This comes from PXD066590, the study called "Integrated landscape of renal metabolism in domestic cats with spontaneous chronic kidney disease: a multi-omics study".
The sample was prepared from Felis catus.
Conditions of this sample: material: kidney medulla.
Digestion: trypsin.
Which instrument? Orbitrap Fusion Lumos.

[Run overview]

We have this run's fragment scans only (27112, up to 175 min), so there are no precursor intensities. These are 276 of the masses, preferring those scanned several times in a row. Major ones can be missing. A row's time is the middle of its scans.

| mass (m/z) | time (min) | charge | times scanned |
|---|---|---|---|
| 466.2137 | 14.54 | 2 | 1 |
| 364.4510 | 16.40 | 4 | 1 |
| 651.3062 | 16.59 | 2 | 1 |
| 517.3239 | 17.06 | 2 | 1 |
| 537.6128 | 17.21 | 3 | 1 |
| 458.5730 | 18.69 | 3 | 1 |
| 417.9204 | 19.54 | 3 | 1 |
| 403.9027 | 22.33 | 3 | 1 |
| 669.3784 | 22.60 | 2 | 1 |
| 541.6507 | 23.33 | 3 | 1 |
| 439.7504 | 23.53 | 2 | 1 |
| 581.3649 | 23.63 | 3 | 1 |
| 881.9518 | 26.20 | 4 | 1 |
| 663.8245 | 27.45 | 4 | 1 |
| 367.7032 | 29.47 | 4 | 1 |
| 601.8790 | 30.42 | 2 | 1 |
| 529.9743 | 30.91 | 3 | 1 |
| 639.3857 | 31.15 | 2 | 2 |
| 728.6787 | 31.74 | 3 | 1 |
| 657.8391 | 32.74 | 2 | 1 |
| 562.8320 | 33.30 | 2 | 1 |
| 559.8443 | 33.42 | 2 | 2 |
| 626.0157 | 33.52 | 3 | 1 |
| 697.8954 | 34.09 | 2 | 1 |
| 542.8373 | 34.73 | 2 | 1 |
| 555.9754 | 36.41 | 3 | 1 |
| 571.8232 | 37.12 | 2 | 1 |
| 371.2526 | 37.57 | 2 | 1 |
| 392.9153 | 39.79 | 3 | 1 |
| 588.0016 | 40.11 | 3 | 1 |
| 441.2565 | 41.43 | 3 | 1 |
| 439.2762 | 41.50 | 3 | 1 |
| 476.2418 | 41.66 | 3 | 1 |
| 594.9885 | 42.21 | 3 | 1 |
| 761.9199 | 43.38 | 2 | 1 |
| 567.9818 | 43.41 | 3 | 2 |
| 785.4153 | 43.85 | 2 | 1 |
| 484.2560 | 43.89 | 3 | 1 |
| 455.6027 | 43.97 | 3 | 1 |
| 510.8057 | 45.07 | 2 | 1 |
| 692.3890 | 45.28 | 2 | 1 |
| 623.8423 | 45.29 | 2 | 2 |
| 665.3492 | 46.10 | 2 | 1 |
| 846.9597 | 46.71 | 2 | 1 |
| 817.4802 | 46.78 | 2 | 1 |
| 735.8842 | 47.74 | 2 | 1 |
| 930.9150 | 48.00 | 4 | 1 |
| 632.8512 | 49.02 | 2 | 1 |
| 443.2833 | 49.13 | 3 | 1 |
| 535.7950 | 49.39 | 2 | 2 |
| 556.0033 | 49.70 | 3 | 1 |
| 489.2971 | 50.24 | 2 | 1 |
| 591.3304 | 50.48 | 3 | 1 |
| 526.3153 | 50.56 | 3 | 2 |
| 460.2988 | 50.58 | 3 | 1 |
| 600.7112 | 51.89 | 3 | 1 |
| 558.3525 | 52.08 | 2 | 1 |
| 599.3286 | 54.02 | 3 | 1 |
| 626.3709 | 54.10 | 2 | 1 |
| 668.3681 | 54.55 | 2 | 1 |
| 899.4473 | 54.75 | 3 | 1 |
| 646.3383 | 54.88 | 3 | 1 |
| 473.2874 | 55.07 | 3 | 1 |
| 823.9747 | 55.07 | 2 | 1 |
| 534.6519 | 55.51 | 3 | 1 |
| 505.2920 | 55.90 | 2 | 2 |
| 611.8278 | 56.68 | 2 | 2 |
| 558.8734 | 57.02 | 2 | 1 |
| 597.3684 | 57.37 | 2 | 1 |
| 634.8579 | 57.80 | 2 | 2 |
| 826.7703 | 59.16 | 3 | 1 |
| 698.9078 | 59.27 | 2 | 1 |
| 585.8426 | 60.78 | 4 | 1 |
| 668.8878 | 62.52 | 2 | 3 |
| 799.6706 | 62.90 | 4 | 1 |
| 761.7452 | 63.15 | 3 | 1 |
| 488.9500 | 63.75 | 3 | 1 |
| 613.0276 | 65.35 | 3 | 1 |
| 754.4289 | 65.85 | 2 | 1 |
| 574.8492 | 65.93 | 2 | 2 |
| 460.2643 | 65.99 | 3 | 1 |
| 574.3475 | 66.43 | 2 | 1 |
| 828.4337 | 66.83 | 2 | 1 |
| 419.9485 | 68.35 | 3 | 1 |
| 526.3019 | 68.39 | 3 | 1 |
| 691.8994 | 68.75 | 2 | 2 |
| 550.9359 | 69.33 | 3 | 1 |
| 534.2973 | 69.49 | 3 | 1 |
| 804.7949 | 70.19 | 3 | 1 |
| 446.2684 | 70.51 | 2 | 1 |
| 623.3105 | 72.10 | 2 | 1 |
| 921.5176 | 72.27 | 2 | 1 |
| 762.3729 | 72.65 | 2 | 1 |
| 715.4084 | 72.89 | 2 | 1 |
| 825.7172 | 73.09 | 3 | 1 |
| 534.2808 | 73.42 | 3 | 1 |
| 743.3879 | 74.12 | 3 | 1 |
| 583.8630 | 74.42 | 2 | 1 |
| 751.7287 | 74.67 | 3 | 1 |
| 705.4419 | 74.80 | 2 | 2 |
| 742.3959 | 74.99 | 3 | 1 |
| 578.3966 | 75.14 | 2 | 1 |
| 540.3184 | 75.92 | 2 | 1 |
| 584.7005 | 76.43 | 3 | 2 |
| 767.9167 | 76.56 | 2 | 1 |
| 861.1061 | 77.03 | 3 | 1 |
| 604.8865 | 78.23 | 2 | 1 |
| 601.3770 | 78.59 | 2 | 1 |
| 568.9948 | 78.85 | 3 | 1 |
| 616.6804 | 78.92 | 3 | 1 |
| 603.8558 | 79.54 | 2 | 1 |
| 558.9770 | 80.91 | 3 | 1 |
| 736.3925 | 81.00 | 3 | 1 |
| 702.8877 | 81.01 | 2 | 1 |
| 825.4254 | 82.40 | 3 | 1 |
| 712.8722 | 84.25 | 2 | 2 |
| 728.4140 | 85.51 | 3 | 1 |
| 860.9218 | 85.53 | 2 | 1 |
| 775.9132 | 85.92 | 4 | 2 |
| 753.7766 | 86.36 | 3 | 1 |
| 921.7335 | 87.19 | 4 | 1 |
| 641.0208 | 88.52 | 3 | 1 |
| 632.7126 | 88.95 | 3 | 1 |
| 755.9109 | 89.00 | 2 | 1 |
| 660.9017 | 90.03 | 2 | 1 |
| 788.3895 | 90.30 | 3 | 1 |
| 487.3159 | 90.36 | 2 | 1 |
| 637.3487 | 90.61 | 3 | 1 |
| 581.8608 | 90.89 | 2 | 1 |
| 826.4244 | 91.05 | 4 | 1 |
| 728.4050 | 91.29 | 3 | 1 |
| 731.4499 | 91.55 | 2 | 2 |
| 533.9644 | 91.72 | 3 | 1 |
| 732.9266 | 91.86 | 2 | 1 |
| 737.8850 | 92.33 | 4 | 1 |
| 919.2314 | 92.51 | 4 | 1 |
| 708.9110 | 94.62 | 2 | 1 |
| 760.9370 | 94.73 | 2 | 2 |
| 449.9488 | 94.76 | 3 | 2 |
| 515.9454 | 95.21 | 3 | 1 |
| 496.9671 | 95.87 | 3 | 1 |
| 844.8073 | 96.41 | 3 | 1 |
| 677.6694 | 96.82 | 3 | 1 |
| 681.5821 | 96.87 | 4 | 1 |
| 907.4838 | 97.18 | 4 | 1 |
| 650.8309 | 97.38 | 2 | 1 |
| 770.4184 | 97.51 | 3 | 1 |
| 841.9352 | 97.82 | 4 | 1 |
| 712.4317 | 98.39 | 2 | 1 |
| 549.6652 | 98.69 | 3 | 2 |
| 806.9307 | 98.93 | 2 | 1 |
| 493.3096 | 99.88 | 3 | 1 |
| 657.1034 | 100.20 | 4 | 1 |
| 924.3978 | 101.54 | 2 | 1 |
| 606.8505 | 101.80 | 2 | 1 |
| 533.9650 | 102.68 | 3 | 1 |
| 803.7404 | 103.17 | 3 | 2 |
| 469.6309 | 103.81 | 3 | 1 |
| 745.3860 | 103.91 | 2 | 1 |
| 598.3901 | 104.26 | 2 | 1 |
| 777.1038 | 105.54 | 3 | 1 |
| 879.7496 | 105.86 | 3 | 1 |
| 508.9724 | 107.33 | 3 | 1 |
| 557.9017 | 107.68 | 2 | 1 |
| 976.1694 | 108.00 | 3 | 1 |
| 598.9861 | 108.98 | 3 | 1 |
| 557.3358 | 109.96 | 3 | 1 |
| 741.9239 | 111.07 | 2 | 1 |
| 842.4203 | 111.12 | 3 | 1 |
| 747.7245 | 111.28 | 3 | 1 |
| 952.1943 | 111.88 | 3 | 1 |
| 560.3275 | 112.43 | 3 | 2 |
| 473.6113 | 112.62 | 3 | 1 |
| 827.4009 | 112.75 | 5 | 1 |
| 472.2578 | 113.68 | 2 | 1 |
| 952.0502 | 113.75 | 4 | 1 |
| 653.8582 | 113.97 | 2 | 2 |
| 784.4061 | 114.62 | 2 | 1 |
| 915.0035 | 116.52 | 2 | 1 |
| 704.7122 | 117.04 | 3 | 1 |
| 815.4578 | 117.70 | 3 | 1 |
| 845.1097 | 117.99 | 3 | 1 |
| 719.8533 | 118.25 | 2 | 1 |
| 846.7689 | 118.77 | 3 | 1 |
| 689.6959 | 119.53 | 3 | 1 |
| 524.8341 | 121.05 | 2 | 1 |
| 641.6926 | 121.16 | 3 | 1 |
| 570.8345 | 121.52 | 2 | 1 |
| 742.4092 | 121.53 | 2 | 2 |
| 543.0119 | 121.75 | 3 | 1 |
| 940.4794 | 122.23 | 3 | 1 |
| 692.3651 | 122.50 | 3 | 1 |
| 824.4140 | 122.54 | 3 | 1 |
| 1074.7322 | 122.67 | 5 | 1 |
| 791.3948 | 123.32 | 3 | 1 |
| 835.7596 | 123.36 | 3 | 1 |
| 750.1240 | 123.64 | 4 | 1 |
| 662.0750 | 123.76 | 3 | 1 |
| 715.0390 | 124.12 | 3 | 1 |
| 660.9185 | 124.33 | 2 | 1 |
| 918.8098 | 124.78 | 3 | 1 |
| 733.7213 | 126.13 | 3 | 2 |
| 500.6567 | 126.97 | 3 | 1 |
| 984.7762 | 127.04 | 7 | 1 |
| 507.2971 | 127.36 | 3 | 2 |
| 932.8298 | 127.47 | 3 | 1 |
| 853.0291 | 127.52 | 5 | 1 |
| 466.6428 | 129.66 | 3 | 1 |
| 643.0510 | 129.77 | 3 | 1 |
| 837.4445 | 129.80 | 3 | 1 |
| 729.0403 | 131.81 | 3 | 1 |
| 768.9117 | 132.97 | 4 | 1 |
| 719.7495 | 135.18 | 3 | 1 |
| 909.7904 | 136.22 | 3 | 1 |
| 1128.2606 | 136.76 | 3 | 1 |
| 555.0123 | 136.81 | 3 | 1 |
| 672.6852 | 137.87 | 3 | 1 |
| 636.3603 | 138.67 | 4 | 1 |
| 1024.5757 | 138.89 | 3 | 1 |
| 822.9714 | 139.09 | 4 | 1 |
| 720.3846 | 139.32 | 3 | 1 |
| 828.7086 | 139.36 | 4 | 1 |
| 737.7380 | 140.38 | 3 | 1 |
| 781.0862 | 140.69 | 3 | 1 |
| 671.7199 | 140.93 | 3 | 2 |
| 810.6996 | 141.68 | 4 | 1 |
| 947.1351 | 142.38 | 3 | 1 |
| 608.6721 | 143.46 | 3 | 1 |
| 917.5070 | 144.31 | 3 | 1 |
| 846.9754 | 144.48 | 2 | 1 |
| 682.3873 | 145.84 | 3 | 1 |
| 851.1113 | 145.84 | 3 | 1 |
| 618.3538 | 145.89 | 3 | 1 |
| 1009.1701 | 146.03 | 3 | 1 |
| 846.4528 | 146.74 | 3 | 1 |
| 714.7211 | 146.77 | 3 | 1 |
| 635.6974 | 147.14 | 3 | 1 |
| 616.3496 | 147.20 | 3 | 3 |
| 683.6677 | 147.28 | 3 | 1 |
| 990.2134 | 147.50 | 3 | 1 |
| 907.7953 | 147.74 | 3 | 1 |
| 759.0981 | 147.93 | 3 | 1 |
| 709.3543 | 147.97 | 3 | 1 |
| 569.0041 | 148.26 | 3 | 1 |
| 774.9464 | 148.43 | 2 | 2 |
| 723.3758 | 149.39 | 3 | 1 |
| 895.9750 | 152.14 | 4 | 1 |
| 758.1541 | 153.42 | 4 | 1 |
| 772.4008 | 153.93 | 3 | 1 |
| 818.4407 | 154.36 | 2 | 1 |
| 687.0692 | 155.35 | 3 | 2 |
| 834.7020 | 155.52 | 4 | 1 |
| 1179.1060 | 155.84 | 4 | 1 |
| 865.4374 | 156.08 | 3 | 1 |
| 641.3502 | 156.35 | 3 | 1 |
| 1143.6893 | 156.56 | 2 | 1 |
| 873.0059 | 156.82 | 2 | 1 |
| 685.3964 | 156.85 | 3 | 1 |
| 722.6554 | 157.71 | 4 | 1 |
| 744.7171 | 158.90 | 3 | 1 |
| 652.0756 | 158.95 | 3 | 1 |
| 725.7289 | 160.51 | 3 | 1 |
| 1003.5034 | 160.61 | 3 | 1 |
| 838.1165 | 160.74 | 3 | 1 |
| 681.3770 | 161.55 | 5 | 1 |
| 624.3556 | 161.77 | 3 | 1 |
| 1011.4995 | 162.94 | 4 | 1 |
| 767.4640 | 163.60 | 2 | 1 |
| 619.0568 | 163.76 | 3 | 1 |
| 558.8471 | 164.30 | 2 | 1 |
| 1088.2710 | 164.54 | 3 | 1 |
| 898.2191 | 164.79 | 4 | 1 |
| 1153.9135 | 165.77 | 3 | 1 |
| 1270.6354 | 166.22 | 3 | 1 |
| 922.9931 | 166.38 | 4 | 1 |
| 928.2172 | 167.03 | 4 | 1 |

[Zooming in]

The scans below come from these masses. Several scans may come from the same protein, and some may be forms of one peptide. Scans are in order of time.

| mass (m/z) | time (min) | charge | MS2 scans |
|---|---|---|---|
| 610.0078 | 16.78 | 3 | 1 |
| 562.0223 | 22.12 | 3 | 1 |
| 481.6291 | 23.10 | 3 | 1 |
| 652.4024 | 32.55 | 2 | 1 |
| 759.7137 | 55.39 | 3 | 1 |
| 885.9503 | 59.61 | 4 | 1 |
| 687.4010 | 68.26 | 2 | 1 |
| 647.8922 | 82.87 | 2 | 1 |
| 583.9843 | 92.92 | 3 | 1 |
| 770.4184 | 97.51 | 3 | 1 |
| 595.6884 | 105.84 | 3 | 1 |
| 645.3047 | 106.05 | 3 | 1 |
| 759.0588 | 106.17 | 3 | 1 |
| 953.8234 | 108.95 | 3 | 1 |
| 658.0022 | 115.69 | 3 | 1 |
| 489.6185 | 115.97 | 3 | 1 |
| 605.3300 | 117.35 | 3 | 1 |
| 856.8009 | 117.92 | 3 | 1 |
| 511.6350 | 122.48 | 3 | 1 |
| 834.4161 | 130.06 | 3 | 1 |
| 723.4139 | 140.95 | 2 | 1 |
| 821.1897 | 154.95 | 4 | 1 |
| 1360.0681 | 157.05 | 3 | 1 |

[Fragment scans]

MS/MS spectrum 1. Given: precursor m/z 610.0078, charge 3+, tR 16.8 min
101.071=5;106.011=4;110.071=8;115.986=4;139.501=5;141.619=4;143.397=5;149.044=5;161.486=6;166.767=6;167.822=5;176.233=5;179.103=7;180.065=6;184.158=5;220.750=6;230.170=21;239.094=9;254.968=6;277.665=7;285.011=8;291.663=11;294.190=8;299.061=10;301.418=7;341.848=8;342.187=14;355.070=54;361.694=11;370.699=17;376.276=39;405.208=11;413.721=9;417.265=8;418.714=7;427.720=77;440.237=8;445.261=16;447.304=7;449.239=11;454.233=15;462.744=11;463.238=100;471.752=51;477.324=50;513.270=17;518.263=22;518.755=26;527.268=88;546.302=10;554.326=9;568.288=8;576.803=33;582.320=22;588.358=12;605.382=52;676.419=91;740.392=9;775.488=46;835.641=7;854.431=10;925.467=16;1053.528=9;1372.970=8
Assignments:
y1 +K[TMT6plex]	376.276
y2 +T	477.324
y3 +Q	605.382
y4 +A	676.419
y5 +V	775.488
b2 +[TMT6plex]-SQ	445.261
b3 +H	582.320
b3++	291.663
b4++ +T	342.187
b5 +G	740.392
b5++	370.699
b6 +N	854.431
b6++	427.720
b7 +A	925.467
b7++	463.238
b8 +Q	1053.528
b8++	527.268
b9++ +V	576.803
y3-NH3	588.358
y3-H2O++	294.190
b5-H2O++	361.694
b6-H2O++	418.714
b7-H2O++	454.233
b8-H2O++	518.263
b8-NH3++	518.755
b9-NH3++	568.288
a2	417.265
a3	554.326
Imm-Q	101.071
Imm-H	110.071
tag ion	230.170
Peptide candidates: {"[TMT6plex]-SQHTGNAQVAQTK[TMT6plex]": "secure"}

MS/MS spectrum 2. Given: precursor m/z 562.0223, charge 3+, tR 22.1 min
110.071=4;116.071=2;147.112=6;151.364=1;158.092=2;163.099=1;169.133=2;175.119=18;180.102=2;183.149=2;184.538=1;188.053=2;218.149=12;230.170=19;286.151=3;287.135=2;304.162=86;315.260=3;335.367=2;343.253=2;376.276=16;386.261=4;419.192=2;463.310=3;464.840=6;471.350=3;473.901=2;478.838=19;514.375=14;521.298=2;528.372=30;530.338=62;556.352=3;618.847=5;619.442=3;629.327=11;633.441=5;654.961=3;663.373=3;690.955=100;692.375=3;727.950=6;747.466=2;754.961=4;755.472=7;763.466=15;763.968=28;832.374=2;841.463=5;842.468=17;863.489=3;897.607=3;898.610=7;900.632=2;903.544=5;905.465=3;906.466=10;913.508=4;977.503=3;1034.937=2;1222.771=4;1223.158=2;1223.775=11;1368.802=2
Assignments:
y1 +R	175.119
y2 +E	304.162
y3 +D	419.192
y5 +PI	629.327
b2 +LK[TMT6plex]	471.350
b4++ +QK[TMT6plex]	478.838
b5++ +V	528.372
b7++ +PI	633.441
b8++ +D	690.955
b9++ +E	755.472
y1-NH3	158.092
y2-H2O	286.151
y2-NH3	287.135
parent-NH3+++	556.352
tag ion	230.170
Peptide candidates: {"LK[TMT6plex]QK[TMT6plex]VPIDER": "secure"}

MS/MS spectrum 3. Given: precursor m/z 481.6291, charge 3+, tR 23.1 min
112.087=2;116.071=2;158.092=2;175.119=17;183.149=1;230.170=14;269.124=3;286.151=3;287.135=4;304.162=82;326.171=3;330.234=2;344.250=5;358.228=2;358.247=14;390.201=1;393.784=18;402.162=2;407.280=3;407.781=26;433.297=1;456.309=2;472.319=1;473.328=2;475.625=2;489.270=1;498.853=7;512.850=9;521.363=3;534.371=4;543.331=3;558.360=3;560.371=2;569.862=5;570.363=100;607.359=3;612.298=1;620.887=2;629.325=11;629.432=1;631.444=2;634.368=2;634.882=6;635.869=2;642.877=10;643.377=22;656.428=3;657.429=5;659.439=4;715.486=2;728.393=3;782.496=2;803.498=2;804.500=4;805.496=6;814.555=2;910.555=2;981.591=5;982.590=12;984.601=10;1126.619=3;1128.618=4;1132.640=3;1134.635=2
Relative to scan 2, the neutral mass is about 241.18 Da lighter. Shared peaks include that scan's y1, y2 and y5. Shifted by that mass, divided by the ion's charge: scan 2's b4++ to 358.247 (b2++ here), b5++ to 407.781 (b3++ here), b7++ to 512.850 (b5++ here), b8++ to 570.363 (b6++ here), b9++ to 634.882 (b7++ here).
Assignments:
y1 +R	175.119
y2 +E	304.162
y5 +PID	629.325
y6 +V	728.393
y7++ +K[TMT6plex]	543.331
b1 +[TMT6plex]-Q	358.228
b2 +K[TMT6plex]	715.486
b2++	358.247
b3 +V	814.555
b3++	407.781
b4++ +P	456.309
b5++ +I	512.850
b6++ +D	570.363
b7++ +E	634.882
y1-NH3	158.092
y2-H2O	286.151
y2-NH3	287.135
y3-NH3	402.162
y5-NH3	612.298
a1	330.234
parent-H2O+++	475.625
internal PID	326.171
Imm-R-NH3	112.087
tag ion	230.170
Peptide candidates: {"[TMT6plex]-QK[TMT6plex]VPIDER": "secure"}

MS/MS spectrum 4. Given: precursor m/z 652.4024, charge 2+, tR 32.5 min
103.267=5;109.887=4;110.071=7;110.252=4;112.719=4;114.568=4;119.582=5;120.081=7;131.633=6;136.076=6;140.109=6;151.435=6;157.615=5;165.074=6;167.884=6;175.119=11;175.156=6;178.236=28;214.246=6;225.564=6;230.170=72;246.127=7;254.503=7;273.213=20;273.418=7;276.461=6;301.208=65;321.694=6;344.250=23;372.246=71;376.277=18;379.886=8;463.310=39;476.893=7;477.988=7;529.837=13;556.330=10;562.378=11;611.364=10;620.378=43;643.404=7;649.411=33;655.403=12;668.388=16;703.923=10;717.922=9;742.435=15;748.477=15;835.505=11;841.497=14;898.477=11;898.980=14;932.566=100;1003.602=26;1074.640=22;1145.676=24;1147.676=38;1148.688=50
Assignments:
y1 +K[TMT6plex]	376.277
y2 +S	463.310
y3 +V	562.378
y4 +S	649.411
y5 +V	748.477
y6 +S	835.505
y7 +P	932.566
y8 +A	1003.602
b1 +[TMT6plex]-A	301.208
b2 +A	372.246
b4 +PS	556.330
b5 +V	655.403
b6 +S	742.435
b7 +V	841.497
a1	273.213
a2	344.250
parent-H2O++	643.404
tag ion	230.170
Peptide candidates: {"[TMT6plex]-AAPSVSVSK[TMT6plex]": "secure"}

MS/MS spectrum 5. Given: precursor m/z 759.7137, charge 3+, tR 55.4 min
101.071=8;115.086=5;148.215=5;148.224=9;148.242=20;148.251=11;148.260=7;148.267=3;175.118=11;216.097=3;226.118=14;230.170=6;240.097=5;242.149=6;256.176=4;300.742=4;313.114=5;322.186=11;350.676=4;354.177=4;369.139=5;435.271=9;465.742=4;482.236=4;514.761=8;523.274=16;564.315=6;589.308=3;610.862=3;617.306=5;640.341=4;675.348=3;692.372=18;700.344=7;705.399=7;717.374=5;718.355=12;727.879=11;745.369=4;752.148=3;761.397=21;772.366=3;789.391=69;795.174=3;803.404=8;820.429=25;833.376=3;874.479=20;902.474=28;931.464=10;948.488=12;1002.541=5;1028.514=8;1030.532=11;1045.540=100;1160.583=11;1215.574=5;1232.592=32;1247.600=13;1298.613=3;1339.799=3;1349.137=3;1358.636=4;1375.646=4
Assignments:
y1 +R	175.118
y2 +F	322.186
y3 +L	435.271
y4 +E	564.315
y5 +Q	692.372
y6 +Q	820.429
y7 +Q	948.488
y8 +P	1045.540
y8++	523.274
y10 +SD	1247.600
y11 +Q	1375.646
b2 +VR	256.176
b5 +ETM	617.306
b6 +T	718.355
b7 +A	789.391
b8 +L	902.474
b9 +Q	1030.532
b11 +SD	1232.592
y5-NH3	675.348
y6-NH3	803.404
y7-NH3	931.464
y7-H2O++	465.742
y8-NH3	1028.514
y8-NH3++	514.761
y11-NH3	1358.636
b6-H2O	700.344
b6-H2O++	350.676
b7-NH3	772.366
b11-NH3	1215.574
a5	589.308
a7	761.397
a8	874.479
a9	1002.541
internal QS	216.097
internal PQ	226.118
internal LQ	242.149
internal PQQ	354.177
internal PQQQ	482.236
Imm-Q	101.071
Peptide candidates: {"VRETMTALQSDPQQQELFR": "secure"}

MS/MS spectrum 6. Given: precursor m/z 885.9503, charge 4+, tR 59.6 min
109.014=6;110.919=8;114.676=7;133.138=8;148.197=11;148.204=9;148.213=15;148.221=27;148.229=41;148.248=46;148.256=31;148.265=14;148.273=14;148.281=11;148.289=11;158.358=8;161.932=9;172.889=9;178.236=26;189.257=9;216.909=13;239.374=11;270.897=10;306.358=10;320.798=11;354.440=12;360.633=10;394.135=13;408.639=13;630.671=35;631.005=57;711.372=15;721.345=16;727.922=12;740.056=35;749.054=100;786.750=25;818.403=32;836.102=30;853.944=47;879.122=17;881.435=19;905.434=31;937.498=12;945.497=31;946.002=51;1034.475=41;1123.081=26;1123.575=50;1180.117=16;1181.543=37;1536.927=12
Assignments:
y6	721.345
y7 +P	818.403
y8 +S	905.434
y9 +E	1034.475
y10 +F	1181.543
b13++	945.497
b13+++	630.671
b17++	1123.081
b17+++	749.054
b18+++ +I	786.750
b13+++ iso1	631.005
b13++ iso1	946.002
b17++ iso1	1123.575
Peptide candidates: {"[TMT6plex]-TSNSDRETK[TMT6plex]LPSDSPGNIFESPTTSEQR at M+2": "favoured", "[TMT6plex]-TSN[Deamidated]SDRETK[TMT6plex]LPSDSPGNIFESPTTSEQR at M+1": "outside chance"}
The extra dalton could be deamidation or an isotope peak.

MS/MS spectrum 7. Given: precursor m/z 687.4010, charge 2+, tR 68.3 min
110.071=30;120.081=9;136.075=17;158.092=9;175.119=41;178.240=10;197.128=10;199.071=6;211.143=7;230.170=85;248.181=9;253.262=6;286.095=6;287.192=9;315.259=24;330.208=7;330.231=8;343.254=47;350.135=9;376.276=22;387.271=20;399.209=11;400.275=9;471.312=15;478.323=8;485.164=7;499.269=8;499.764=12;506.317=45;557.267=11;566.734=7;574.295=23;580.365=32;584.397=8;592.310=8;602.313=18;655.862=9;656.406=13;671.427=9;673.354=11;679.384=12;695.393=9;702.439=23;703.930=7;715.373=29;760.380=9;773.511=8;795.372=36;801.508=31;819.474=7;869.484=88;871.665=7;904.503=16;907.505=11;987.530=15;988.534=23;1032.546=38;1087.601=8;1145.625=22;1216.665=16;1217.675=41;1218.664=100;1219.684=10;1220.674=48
Assignments:
y1 +R	175.119
y3 +VI	387.271
y10	1087.601
b1 +[TMT6plex]-G	287.192
b2 +L	400.275
b3 +A	471.312
b4 +L	584.397
b5 +S	671.427
b8 +NSD	987.530
y1-NH3	158.092
tag ion	230.170
Peptide candidates: {"[TMT6plex]-GLALSNSDVIR": "probable"}

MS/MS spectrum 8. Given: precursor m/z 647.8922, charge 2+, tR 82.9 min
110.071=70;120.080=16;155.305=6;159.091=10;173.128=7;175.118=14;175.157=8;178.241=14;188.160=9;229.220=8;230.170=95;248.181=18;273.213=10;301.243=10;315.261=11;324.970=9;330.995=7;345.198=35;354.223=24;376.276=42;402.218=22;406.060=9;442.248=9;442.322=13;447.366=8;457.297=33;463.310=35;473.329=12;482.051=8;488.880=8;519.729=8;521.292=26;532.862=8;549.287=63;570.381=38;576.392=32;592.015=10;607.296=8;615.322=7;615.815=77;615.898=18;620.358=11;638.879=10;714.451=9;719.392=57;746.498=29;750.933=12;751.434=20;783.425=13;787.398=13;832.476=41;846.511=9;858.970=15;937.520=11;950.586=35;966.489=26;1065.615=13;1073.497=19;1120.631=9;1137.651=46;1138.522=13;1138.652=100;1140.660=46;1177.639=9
Assignments:
y1 +K[TMT6plex]	376.276
y2 +S	463.310
y3 +L	576.392
y5 +VA	746.498
y7 +GF	950.586
b1 +[TMT6plex]-D	345.198
b2 +G	402.218
b3 +F	549.287
b5 +VA	719.392
b6 +L	832.476
a3	521.292
Imm-F	120.080
tag ion	230.170
Peptide candidates: {"[TMT6plex]-DGFVALSK[TMT6plex]": "secure"}

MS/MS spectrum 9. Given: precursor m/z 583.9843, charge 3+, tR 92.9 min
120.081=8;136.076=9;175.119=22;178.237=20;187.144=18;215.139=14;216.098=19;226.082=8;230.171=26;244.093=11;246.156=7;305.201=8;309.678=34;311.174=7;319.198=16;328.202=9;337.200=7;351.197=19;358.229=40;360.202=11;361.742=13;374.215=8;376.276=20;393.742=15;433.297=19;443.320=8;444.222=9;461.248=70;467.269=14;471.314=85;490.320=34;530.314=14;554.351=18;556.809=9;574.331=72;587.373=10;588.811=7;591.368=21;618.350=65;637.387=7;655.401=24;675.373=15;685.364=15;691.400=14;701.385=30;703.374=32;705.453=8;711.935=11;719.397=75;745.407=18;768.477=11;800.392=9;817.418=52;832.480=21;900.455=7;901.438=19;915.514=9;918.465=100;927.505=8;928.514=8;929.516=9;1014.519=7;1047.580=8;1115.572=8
Assignments:
y1 +R	175.119
y2 +A	246.156
y3 +Q	374.215
y4 +S	461.248
y5 +L	574.331
y6 +E	703.374
y7 +N	817.418
y8 +T	918.465
b1 +[TMT6plex]-Q	358.229
b2 +L	471.314
b3 +M[Oxidation]	618.350
b4 +T	719.397
b5 +L	832.480
b7 +TN	1047.580
y4-NH3	444.222
y6-H2O	685.364
y7-NH3	800.392
y8-H2O	900.455
y8-NH3	901.438
y9-NH3	1014.519
y10-NH3	1115.572
b3-CH4SO	554.351
b4-CH4SO	655.401
b4-H2O	701.385
b5-CH4SO	768.477
b6-H2O	915.514
a2	443.320
a4	691.400
internal TL-CO	187.144
internal TL	215.139
internal TN	216.098
internal NE-H2O	226.082
internal NE	244.093
tag ion	230.171
Peptide candidates: {"[TMT6plex]-QLM[Oxidation]TLTNELSQAR": "secure"}
Further peaks fit a co-eluting peptide: [TMT6plex]-NSVSQISVLTGGK[TMT6plex], 3+, precursor 583.35. Ions: y1 376.276, y2 433.297, y3 490.320, b3 530.314, y4 591.368, b5 745.407

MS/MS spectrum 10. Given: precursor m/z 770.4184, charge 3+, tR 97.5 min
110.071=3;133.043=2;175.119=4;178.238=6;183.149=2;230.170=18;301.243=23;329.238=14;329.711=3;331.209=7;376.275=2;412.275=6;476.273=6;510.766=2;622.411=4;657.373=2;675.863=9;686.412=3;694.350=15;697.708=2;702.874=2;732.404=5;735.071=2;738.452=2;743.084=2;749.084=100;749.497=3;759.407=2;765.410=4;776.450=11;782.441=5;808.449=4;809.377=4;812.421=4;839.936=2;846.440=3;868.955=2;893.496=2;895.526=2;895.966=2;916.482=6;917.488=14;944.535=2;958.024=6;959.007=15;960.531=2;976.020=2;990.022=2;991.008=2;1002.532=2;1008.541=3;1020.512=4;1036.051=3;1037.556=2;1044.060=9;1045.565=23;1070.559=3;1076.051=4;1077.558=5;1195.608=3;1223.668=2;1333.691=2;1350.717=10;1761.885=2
Assignments:
y1 +R	175.119
y3 +VG	331.209
y6 +YAE	694.350
y7 +D	809.377
y10 +PSK[TMT6plex]	1350.717
y10++	675.863
y11++ +L	732.404
y12++ +C[Carbamidomethyl]	812.421
y13++ +I	868.955
y14++ +P	917.488
y15++ +M[Oxidation]	991.008
b1 +[TMT6plex]-V	329.238
b2 +M[Oxidation]	476.273
b4 +PI	686.412
b5 +C[Carbamidomethyl]	846.440
b10++	808.449
b13++ +YAE	990.022
y10-NH3	1333.691
y15-CH4SO++	959.007
b2-CH4SO	412.275
b4-CH4SO	622.411
b5-CH4SO	782.441
b6-CH4SO	895.526
a1	301.243
parent-CH4SO+++	749.084
internal PSK[TMT6plex]D	657.373
Imm-C(cam)	133.043
tag ion	230.170
Peptide candidates: {"[TMT6plex]-VM[Oxidation]PIC[Carbamidomethyl]LPSK[TMT6plex]DYAEVGR": "secure"}

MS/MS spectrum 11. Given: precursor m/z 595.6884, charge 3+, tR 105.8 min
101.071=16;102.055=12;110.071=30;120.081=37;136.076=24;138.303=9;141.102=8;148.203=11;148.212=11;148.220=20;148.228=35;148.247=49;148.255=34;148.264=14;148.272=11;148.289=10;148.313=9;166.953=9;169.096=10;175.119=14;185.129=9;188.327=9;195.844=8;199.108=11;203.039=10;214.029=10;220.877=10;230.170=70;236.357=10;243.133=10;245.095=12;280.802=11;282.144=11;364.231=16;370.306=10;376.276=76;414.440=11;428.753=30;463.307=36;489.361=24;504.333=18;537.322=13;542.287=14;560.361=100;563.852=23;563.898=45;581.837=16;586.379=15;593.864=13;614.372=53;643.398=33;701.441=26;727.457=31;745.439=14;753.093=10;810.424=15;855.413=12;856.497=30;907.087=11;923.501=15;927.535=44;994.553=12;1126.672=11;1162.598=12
Assignments:
y1 +K[TMT6plex]	376.276
y2 +S	463.307
y3 +P	560.361
y5 +GQ	745.439
b4	614.372
b5 +I	727.457
b6 +E	856.497
b7 +A	927.535
a4	586.379
Imm-Q	101.071
Imm-E	102.055
tag ion	230.170
Peptide candidates: {"[TMT6plex]-TPSVIEALGQPSK[TMT6plex]": "secure"}

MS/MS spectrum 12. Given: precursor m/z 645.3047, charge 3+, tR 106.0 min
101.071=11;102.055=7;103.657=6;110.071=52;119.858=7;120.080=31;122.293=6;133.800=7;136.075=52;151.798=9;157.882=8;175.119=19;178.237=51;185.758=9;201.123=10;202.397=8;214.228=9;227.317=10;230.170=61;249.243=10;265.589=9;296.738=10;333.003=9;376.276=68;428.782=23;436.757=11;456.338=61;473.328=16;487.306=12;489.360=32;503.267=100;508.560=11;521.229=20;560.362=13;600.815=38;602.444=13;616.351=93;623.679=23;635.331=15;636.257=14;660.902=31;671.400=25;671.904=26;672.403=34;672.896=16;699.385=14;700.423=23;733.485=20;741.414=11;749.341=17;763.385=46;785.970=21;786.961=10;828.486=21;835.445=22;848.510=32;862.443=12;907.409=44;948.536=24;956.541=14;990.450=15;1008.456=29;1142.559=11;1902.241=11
Assignments:
y1 +R	175.119
y3 +C[Carbamidomethyl]W	521.229
y4 +D	636.257
y5 +L	749.341
y7 +GT	907.409
y8 +T	1008.456
b3 +[TMT6plex]-GTD	503.267
b4 +I	616.351
b5 +M[Oxidation]	763.385
y8-H2O	990.450
b5-CH4SO	699.385
Imm-Y	136.075
tag ion	230.170
Peptide candidates: {"[TMT6plex]-GTDIM[Oxidation]YTGTLDC[Carbamidomethyl]WR": "secure"}

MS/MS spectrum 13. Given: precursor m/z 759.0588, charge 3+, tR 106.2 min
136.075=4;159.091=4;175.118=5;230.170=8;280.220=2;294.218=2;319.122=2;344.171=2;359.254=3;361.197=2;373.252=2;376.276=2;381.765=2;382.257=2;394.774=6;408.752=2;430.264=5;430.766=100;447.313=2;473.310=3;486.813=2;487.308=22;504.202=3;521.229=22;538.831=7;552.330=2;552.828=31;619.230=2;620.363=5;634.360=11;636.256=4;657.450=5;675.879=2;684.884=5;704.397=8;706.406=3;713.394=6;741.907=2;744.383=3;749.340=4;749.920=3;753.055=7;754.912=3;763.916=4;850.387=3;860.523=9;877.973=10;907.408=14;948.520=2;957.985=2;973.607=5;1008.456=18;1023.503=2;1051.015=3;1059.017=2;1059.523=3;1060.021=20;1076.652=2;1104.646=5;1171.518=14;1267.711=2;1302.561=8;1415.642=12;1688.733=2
Against scan 12, the neutral mass is about 341.26 Da heavier. Shared peaks include scan 12's y1, y3, y4, y5, y7 and y8. Moved by the same mass: that scan's b5 to 1104.646 (b6 here).
Assignments:
y1 +R	175.118
y2 +W	361.197
y3 +C[Carbamidomethyl]	521.229
y4 +D	636.256
y5 +L	749.340
y6 +T	850.387
y7 +G	907.408
y8 +T	1008.456
y9 +Y	1171.518
y10 +M	1302.561
y11 +I	1415.642
y14 +GTD	1688.733
b1++ +[TMT6plex]-K[TMT6plex]	294.218
b3++ +GT	373.252
b4 +D	860.523
b4++	430.766
b5 +I	973.607
b5++	487.308
b6 +M	1104.646
b6++	552.828
b7 +Y	1267.711
b7++	634.360
b8++ +T	684.884
b9++ +G	713.394
b10++ +T	763.916
b12++ +LD	877.973
b13++ +C[Carbamidomethyl]	957.985
y2-NH3	344.171
y3-NH3	504.202
y4-NH3	619.230
b8-H2O++	675.879
b10-H2O++	754.912
a6	1076.652
parent-H2O+++	753.055
Imm-Y	136.075
Imm-W	159.091
tag ion	230.170
Peptide candidates: {"[TMT6plex]-K[TMT6plex]GTDIMYTGTLDC[Carbamidomethyl]WR": "secure"}

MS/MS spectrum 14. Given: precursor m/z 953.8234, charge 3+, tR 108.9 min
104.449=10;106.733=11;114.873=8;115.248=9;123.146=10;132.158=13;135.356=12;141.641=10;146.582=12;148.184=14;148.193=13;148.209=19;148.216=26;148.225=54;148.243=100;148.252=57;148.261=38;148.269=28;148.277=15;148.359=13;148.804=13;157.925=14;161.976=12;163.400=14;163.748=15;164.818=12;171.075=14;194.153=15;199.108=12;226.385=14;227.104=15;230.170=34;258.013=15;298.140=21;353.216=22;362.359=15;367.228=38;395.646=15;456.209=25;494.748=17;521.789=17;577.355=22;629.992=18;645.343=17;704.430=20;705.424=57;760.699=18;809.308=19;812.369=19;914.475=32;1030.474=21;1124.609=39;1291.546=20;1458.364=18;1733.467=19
Assignments:
y6	914.475
y8 +PL	1124.609
b1 +[TMT6plex]-H	367.228
b3 +PL	577.355
b4 +Q	705.424
b4++	353.216
tag ion	230.170
Peptide candidates: {"[TMT6plex]-HPLQPEEQEVGFDPLSSYSNK[TMT6plex]": "probable"}

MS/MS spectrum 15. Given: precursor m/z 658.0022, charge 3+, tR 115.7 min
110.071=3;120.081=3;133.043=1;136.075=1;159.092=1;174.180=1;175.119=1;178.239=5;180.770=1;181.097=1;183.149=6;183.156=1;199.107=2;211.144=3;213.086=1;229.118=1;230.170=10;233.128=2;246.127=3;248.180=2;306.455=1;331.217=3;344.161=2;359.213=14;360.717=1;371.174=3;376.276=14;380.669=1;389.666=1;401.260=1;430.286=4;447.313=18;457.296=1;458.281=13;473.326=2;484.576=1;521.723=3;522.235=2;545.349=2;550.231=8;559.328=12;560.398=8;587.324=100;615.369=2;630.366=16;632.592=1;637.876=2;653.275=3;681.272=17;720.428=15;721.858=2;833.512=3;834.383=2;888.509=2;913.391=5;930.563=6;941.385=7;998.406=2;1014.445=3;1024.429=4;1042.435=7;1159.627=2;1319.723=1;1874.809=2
Assignments:
y1 +K[TMT6plex]	376.276
y2 +A	447.313
y3 +I	560.398
y4 +C[Carbamidomethyl]	720.428
y4++	360.717
y5 +I	833.512
y6 +P	930.563
b2 +[TMT6plex]-C[Carbamidomethyl]C[Carbamidomethyl]	550.231
b3 +M	681.272
b5 +PY	941.385
b6 +T	1042.435
y2-NH3	430.286
b6-H2O	1024.429
a2	522.235
a3	653.275
a5	913.391
a6	1014.445
internal PIC[Carbamidomethyl]	371.174
Imm-C(cam)	133.043
Imm-Y	136.075
tag ion	230.170
Peptide candidates: {"[TMT6plex]-C[Carbamidomethyl]C[Carbamidomethyl]MPYTPIC[Carbamidomethyl]IAK[TMT6plex]": "secure"}

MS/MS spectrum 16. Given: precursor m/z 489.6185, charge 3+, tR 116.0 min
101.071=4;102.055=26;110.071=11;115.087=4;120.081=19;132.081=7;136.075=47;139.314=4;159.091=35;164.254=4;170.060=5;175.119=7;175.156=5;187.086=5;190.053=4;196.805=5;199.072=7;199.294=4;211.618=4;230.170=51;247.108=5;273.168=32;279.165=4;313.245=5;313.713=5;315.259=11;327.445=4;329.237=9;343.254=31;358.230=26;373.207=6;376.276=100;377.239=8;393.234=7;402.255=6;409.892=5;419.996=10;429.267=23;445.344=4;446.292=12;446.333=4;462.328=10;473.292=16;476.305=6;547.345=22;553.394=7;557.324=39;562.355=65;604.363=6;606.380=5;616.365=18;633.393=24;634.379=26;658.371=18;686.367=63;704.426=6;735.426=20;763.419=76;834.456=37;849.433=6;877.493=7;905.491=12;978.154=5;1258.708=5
Assignments:
y1 +K[TMT6plex]	376.276
y2 +W	562.355
y3 +A	633.393
y4 +A	704.426
b1 +[TMT6plex]-I	343.254
b3 +FG	547.345
b4 +S	634.379
b5 +E	763.419
b6 +A	834.456
b7 +A	905.491
y2-NH3++	273.168
b4-H2O	616.365
a1	315.259
a2	462.328
a4	606.380
a5	735.426
a7	877.493
Imm-E	102.055
Imm-F	120.081
Imm-W	159.091
tag ion	230.170
Peptide candidates: {"[TMT6plex]-IFGSEAAWK[TMT6plex]": "secure"}

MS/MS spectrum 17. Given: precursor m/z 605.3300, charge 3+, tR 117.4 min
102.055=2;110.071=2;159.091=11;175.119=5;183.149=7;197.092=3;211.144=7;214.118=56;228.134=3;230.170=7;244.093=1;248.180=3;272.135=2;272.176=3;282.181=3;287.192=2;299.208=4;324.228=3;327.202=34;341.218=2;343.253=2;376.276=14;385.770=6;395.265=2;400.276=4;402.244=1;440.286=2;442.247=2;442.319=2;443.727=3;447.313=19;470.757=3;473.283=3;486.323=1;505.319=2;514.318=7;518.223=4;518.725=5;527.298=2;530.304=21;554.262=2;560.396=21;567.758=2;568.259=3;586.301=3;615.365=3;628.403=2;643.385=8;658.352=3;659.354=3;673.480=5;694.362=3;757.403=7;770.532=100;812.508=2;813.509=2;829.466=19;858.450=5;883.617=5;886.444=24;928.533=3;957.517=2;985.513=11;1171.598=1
Assignments:
y1 +R	175.119
y3 +IN	402.244
y4 +A	473.283
y5 +G	530.304
y6 +I	643.385
y7 +W	829.466
y8 +V	928.533
b1 +[TMT6plex]-G	287.192
b2 +L	400.276
b3 +N	514.318
b5 +EN	757.403
b6 +E	886.444
b7 +V	985.513
b8 +W	1171.598
y2-NH3	272.135
a3	486.323
a6	858.450
a7	957.517
Imm-E	102.055
Imm-W	159.091
tag ion	230.170
Peptide candidates: {"[TMT6plex]-GLNENEVWIGAINR": "secure"}

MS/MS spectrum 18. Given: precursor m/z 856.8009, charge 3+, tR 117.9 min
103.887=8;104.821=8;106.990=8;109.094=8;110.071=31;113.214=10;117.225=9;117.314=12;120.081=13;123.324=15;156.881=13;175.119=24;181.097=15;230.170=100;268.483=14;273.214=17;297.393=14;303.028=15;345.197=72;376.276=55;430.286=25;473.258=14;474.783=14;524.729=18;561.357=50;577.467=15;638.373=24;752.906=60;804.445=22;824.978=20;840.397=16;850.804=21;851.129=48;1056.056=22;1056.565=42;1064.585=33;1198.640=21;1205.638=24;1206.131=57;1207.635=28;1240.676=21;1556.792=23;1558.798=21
Assignments:
y1 +K[TMT6plex]	376.276
y3 +GQ	561.357
y5 +NE	804.445
y7 +FL	1064.585
y14++	1056.056
b1 +[TMT6plex]-D	345.197
b7++	638.373
b9++ +ND	752.906
a2	430.286
parent-H2O+++	850.804
parent-NH3+++	851.129
Imm-F	120.081
tag ion	230.170
y14++ iso1	1056.565
Peptide candidates: {"[TMT6plex]-DLPTFK[TMT6plex]DNDFLNEGQK[TMT6plex]": "probable"}

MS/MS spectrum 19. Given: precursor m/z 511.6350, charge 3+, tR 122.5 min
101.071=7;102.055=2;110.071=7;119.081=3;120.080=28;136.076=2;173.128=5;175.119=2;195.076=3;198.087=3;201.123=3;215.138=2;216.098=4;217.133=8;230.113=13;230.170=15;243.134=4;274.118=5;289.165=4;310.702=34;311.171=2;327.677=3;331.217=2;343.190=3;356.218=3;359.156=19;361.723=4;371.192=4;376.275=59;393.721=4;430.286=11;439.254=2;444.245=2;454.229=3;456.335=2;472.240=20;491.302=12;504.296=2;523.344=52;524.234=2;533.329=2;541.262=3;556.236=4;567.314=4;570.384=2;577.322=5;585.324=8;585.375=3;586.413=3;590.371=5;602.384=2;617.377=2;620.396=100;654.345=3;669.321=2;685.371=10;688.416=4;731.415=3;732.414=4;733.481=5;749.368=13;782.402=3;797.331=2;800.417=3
Assignments:
y1 +K[TMT6plex]	376.275
y2 +F	523.344
y3 +P	620.396
y3++	310.702
y4 +L	733.481
b2 +TQ	230.113
b3 +E	359.156
b4 +L	472.240
b5 +L	585.324
b7 +SQ	800.417
y3-H2O	602.384
b4-H2O	454.229
b5-H2O	567.314
b6-H2O	654.345
b7-H2O	782.402
a4	444.245
internal LS-CO	173.128
internal SQ-H2O	198.087
internal LS	201.123
internal EL-CO	215.138
internal SQ	216.098
internal EL	243.134
internal ELL	356.218
internal QEL	371.192
Imm-Q	101.071
Imm-E	102.055
Imm-F	120.080
tag ion	230.170
Peptide candidates: {"TQELLSQLPFK[TMT6plex]": "secure"}

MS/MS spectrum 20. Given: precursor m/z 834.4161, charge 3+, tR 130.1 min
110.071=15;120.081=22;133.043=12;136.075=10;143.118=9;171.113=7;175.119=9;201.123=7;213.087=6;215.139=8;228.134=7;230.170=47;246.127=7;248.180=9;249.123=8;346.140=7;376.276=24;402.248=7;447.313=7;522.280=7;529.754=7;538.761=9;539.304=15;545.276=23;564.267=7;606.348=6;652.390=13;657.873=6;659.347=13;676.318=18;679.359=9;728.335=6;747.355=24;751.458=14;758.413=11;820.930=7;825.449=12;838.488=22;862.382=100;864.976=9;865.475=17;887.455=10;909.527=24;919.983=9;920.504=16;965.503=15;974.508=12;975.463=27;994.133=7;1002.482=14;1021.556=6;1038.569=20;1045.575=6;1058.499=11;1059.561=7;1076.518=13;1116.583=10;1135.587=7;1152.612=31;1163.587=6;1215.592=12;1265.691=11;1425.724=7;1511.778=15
Assignments:
y1 +R	175.119
y3 +NL	402.248
y4 +H	539.304
y5 +L	652.390
y6 +V	751.458
y7 +S	838.488
y8 +A	909.527
y9 +E	1038.569
y10 +N	1152.612
y11 +L	1265.691
y12 +C[Carbamidomethyl]	1425.724
b3 +[TMT6plex]-AED	545.276
b4 +M	676.318
b5 +A	747.355
b6 +D	862.382
b7 +L	975.463
b8 +T	1076.518
y4-NH3	522.280
y10-NH3	1135.587
b8-H2O	1058.499
internal LT	215.139
internal LN	228.134
Imm-H	110.071
Imm-C(cam)	133.043
tag ion	230.170
Peptide candidates: {"[TMT6plex]-AEDMADLTC[Carbamidomethyl]LNEASVLHNLR": "secure"}

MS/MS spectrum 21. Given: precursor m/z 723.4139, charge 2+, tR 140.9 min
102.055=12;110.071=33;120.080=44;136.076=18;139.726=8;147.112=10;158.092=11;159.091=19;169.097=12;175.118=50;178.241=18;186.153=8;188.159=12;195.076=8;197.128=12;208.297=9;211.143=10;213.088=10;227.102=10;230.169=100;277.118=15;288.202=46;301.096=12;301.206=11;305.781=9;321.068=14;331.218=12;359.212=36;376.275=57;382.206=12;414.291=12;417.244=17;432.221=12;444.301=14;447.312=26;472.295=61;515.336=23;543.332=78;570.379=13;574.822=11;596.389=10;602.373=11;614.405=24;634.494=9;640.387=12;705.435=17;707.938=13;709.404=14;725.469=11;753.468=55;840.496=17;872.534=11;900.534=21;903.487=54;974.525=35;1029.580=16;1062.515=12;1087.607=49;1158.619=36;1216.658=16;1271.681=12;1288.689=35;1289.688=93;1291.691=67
Assignments:
y1 +R	175.118
y2 +L	288.202
y3 +E	417.244
y7	903.487
y8 +A	974.525
y9 +L	1087.607
b1 +[TMT6plex]-E	359.212
b2 +L	472.295
b3 +A	543.332
b4 +P	640.387
b5 +L	753.468
b6 +F	900.534
b7 +E	1029.580
b8 +E	1158.619
y1-NH3	158.092
a1	331.218
a2	444.301
a3	515.336
a5	725.469
internal AP	169.097
internal PL	211.143
internal FE	277.118
Imm-E	102.055
Imm-F	120.080
tag ion	230.169
Peptide candidates: {"[TMT6plex]-ELAPLFEELR": "secure"}

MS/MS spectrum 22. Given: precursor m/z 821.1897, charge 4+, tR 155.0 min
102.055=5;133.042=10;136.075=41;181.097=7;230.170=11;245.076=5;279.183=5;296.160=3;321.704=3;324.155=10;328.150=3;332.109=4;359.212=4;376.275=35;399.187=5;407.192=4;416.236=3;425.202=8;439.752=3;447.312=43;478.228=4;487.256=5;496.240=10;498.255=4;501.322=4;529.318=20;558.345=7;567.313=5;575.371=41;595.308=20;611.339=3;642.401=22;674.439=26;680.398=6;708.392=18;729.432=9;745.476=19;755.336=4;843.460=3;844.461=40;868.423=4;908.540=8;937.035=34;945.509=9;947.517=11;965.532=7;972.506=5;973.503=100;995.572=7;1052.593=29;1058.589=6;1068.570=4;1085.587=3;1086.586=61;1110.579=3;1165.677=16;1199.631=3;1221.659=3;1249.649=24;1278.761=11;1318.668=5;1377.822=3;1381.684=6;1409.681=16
Assignments:
y1 +K[TMT6plex]	376.275
y2 +A	447.312
y3 +Q	575.371
y4 +V	674.439
y5 +A	745.476
y6 +Y	908.540
y7 +S	995.572
y8 +G	1052.593
y9 +L	1165.677
y10 +L	1278.761
y11 +V	1377.822
y16++	937.035
b1 +[TMT6plex]-E	359.212
b2 +G	416.236
b3 +I	529.318
b4 +L	642.401
b5 +S	729.432
b6 +D	844.461
b7 +E	973.503
b8 +I	1086.586
b9 +Y	1249.649
b10 +C[Carbamidomethyl]	1409.681
y3-NH3	558.345
b8-H2O	1068.570
a3	501.322
a7	945.509
a8	1058.589
a9	1221.659
a10	1381.684
internal DE	245.076
internal PPE	324.155
internal PET	328.150
internal SDE	332.109
internal PETA	399.187
internal PPET	425.202
internal PPETA	496.240
internal PETAV	498.255
internal PPETAV	595.308
internal PETAVL	611.339
Imm-E	102.055
Imm-C(cam)	133.042
Imm-Y	136.075
tag ion	230.170
Peptide candidates: {"[TMT6plex]-EGILSDEIYC[Carbamidomethyl]PPETAVLLGSYAVQAK[TMT6plex]": "secure"}

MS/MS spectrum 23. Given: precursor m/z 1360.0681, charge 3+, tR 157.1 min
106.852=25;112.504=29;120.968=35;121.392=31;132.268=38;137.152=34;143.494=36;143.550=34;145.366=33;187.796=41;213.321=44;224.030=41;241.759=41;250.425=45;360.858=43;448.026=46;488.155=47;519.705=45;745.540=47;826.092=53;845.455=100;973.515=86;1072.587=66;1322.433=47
Assignments:
b6	845.455
b7 +Q	973.515
b8 +V	1072.587
Peptide candidates: {"[TMT6plex]-GQLTTDQVFPYPSVLNEEQTQFLK[TMT6plex]ELVGPVSR": "uncertain"}

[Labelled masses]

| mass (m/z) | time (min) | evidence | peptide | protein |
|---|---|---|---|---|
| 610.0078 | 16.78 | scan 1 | [TMT6plex]-SQHTGNAQVAQTK[TMT6plex] | DDX1 |
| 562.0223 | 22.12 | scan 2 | LK[TMT6plex]QK[TMT6plex]VPIDER | Haptoglobin (E3UTY9) |
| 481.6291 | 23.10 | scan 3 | [TMT6plex]-QK[TMT6plex]VPIDER | Haptoglobin (E3UTY9) |
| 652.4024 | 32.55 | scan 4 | [TMT6plex]-AAPSVSVSK[TMT6plex] | LRBA |
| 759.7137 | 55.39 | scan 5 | VRETMTALQSDPQQQELFR | ACADVL |
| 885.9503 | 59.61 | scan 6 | [TMT6plex]-TSNSDRETK[TMT6plex]LPSDSPGNIFESPTTSEQR at M+2 (uncertain) | LRBA |
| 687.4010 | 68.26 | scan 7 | [TMT6plex]-GLALSNSDVIR | UCHL5 |
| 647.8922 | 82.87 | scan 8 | [TMT6plex]-DGFVALSK[TMT6plex] | DDX1 |
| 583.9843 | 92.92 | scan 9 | [TMT6plex]-QLM[Oxidation]TLTNELSQAR | EZR |
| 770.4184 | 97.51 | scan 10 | [TMT6plex]-VM[Oxidation]PIC[Carbamidomethyl]LPSK[TMT6plex]DYAEVGR | Haptoglobin (E3UTY9) |
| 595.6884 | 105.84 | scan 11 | [TMT6plex]-TPSVIEALGQPSK[TMT6plex] | ASAP2 |
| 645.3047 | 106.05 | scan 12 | [TMT6plex]-GTDIM[Oxidation]YTGTLDC[Carbamidomethyl]WR | SLC25A4 |
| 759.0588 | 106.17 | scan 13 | [TMT6plex]-K[TMT6plex]GTDIMYTGTLDC[Carbamidomethyl]WR | SLC25A4 |
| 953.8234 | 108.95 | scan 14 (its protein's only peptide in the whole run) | [TMT6plex]-HPLQPEEQEVGFDPLSSYSNK[TMT6plex] | TBC1D5 (rests on one peptide) |
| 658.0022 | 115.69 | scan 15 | [TMT6plex]-C[Carbamidomethyl]C[Carbamidomethyl]MPYTPIC[Carbamidomethyl]IAK[TMT6plex] | XPNPEP1 |
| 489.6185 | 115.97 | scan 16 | [TMT6plex]-IFGSEAAWK[TMT6plex] | ACADVL |
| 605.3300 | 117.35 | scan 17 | [TMT6plex]-GLNENEVWIGAINR | PRG3 |
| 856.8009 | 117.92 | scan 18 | [TMT6plex]-DLPTFK[TMT6plex]DNDFLNEGQK[TMT6plex] | a variant or close relative of PIP4K2A |
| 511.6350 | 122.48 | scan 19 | TQELLSQLPFK[TMT6plex] | GLRX |
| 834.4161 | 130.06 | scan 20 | [TMT6plex]-AEDMADLTC[Carbamidomethyl]LNEASVLHNLR | MYH14 |
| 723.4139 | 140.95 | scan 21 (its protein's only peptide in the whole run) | [TMT6plex]-ELAPLFEELR | LAMTOR3 (rests on one peptide) |
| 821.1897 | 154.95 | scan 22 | [TMT6plex]-EGILSDEIYC[Carbamidomethyl]PPETAVLLGSYAVQAK[TMT6plex] | EZR |
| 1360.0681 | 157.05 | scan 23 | [TMT6plex]-GQLTTDQVFPYPSVLNEEQTQFLK[TMT6plex]ELVGPVSR (uncertain) | ACADVL, if the peptide is right |

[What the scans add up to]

- Scans 1 and 8: 2 peptides of ATP-dependent RNA helicase (DDX1, A0ABI7X6H9). These scans cover residues 253-260 and 269-281 of its 740 residues.
- Scans 2, 3 and 10: 3 peptides of Haptoglobin (E3UTY9). These scans cover residues 193-218 of its 347 residues.
- Scans 4 and 6: 2 peptides of LPS responsive beige-like anchor protein (LRBA, A0ABI7YHW0). These scans cover residues 1211-1238 and 1668-1676 of its 2871 residues.
- Scans 5 and 16: 2 peptides of Very long-chain specific acyl-CoA dehydrogenase, mitochondrial (ACADVL, A0ABI7XMS7). These scans cover residues 420-428 and 614-632 of its 655 residues. Scan 23 may belong here too.
- Scans 9 and 22: 2 peptides of FERM domain-containing protein (EZR, A0ABI7YAT5). These scans cover residues 108-133 and 530-542 of its 586 residues.
- Scans 12 and 13: 2 peptides of ADP/ATP translocase (SLC25A4, A0ABI7VVB8). These scans cover residues 245-259 of its 305 residues.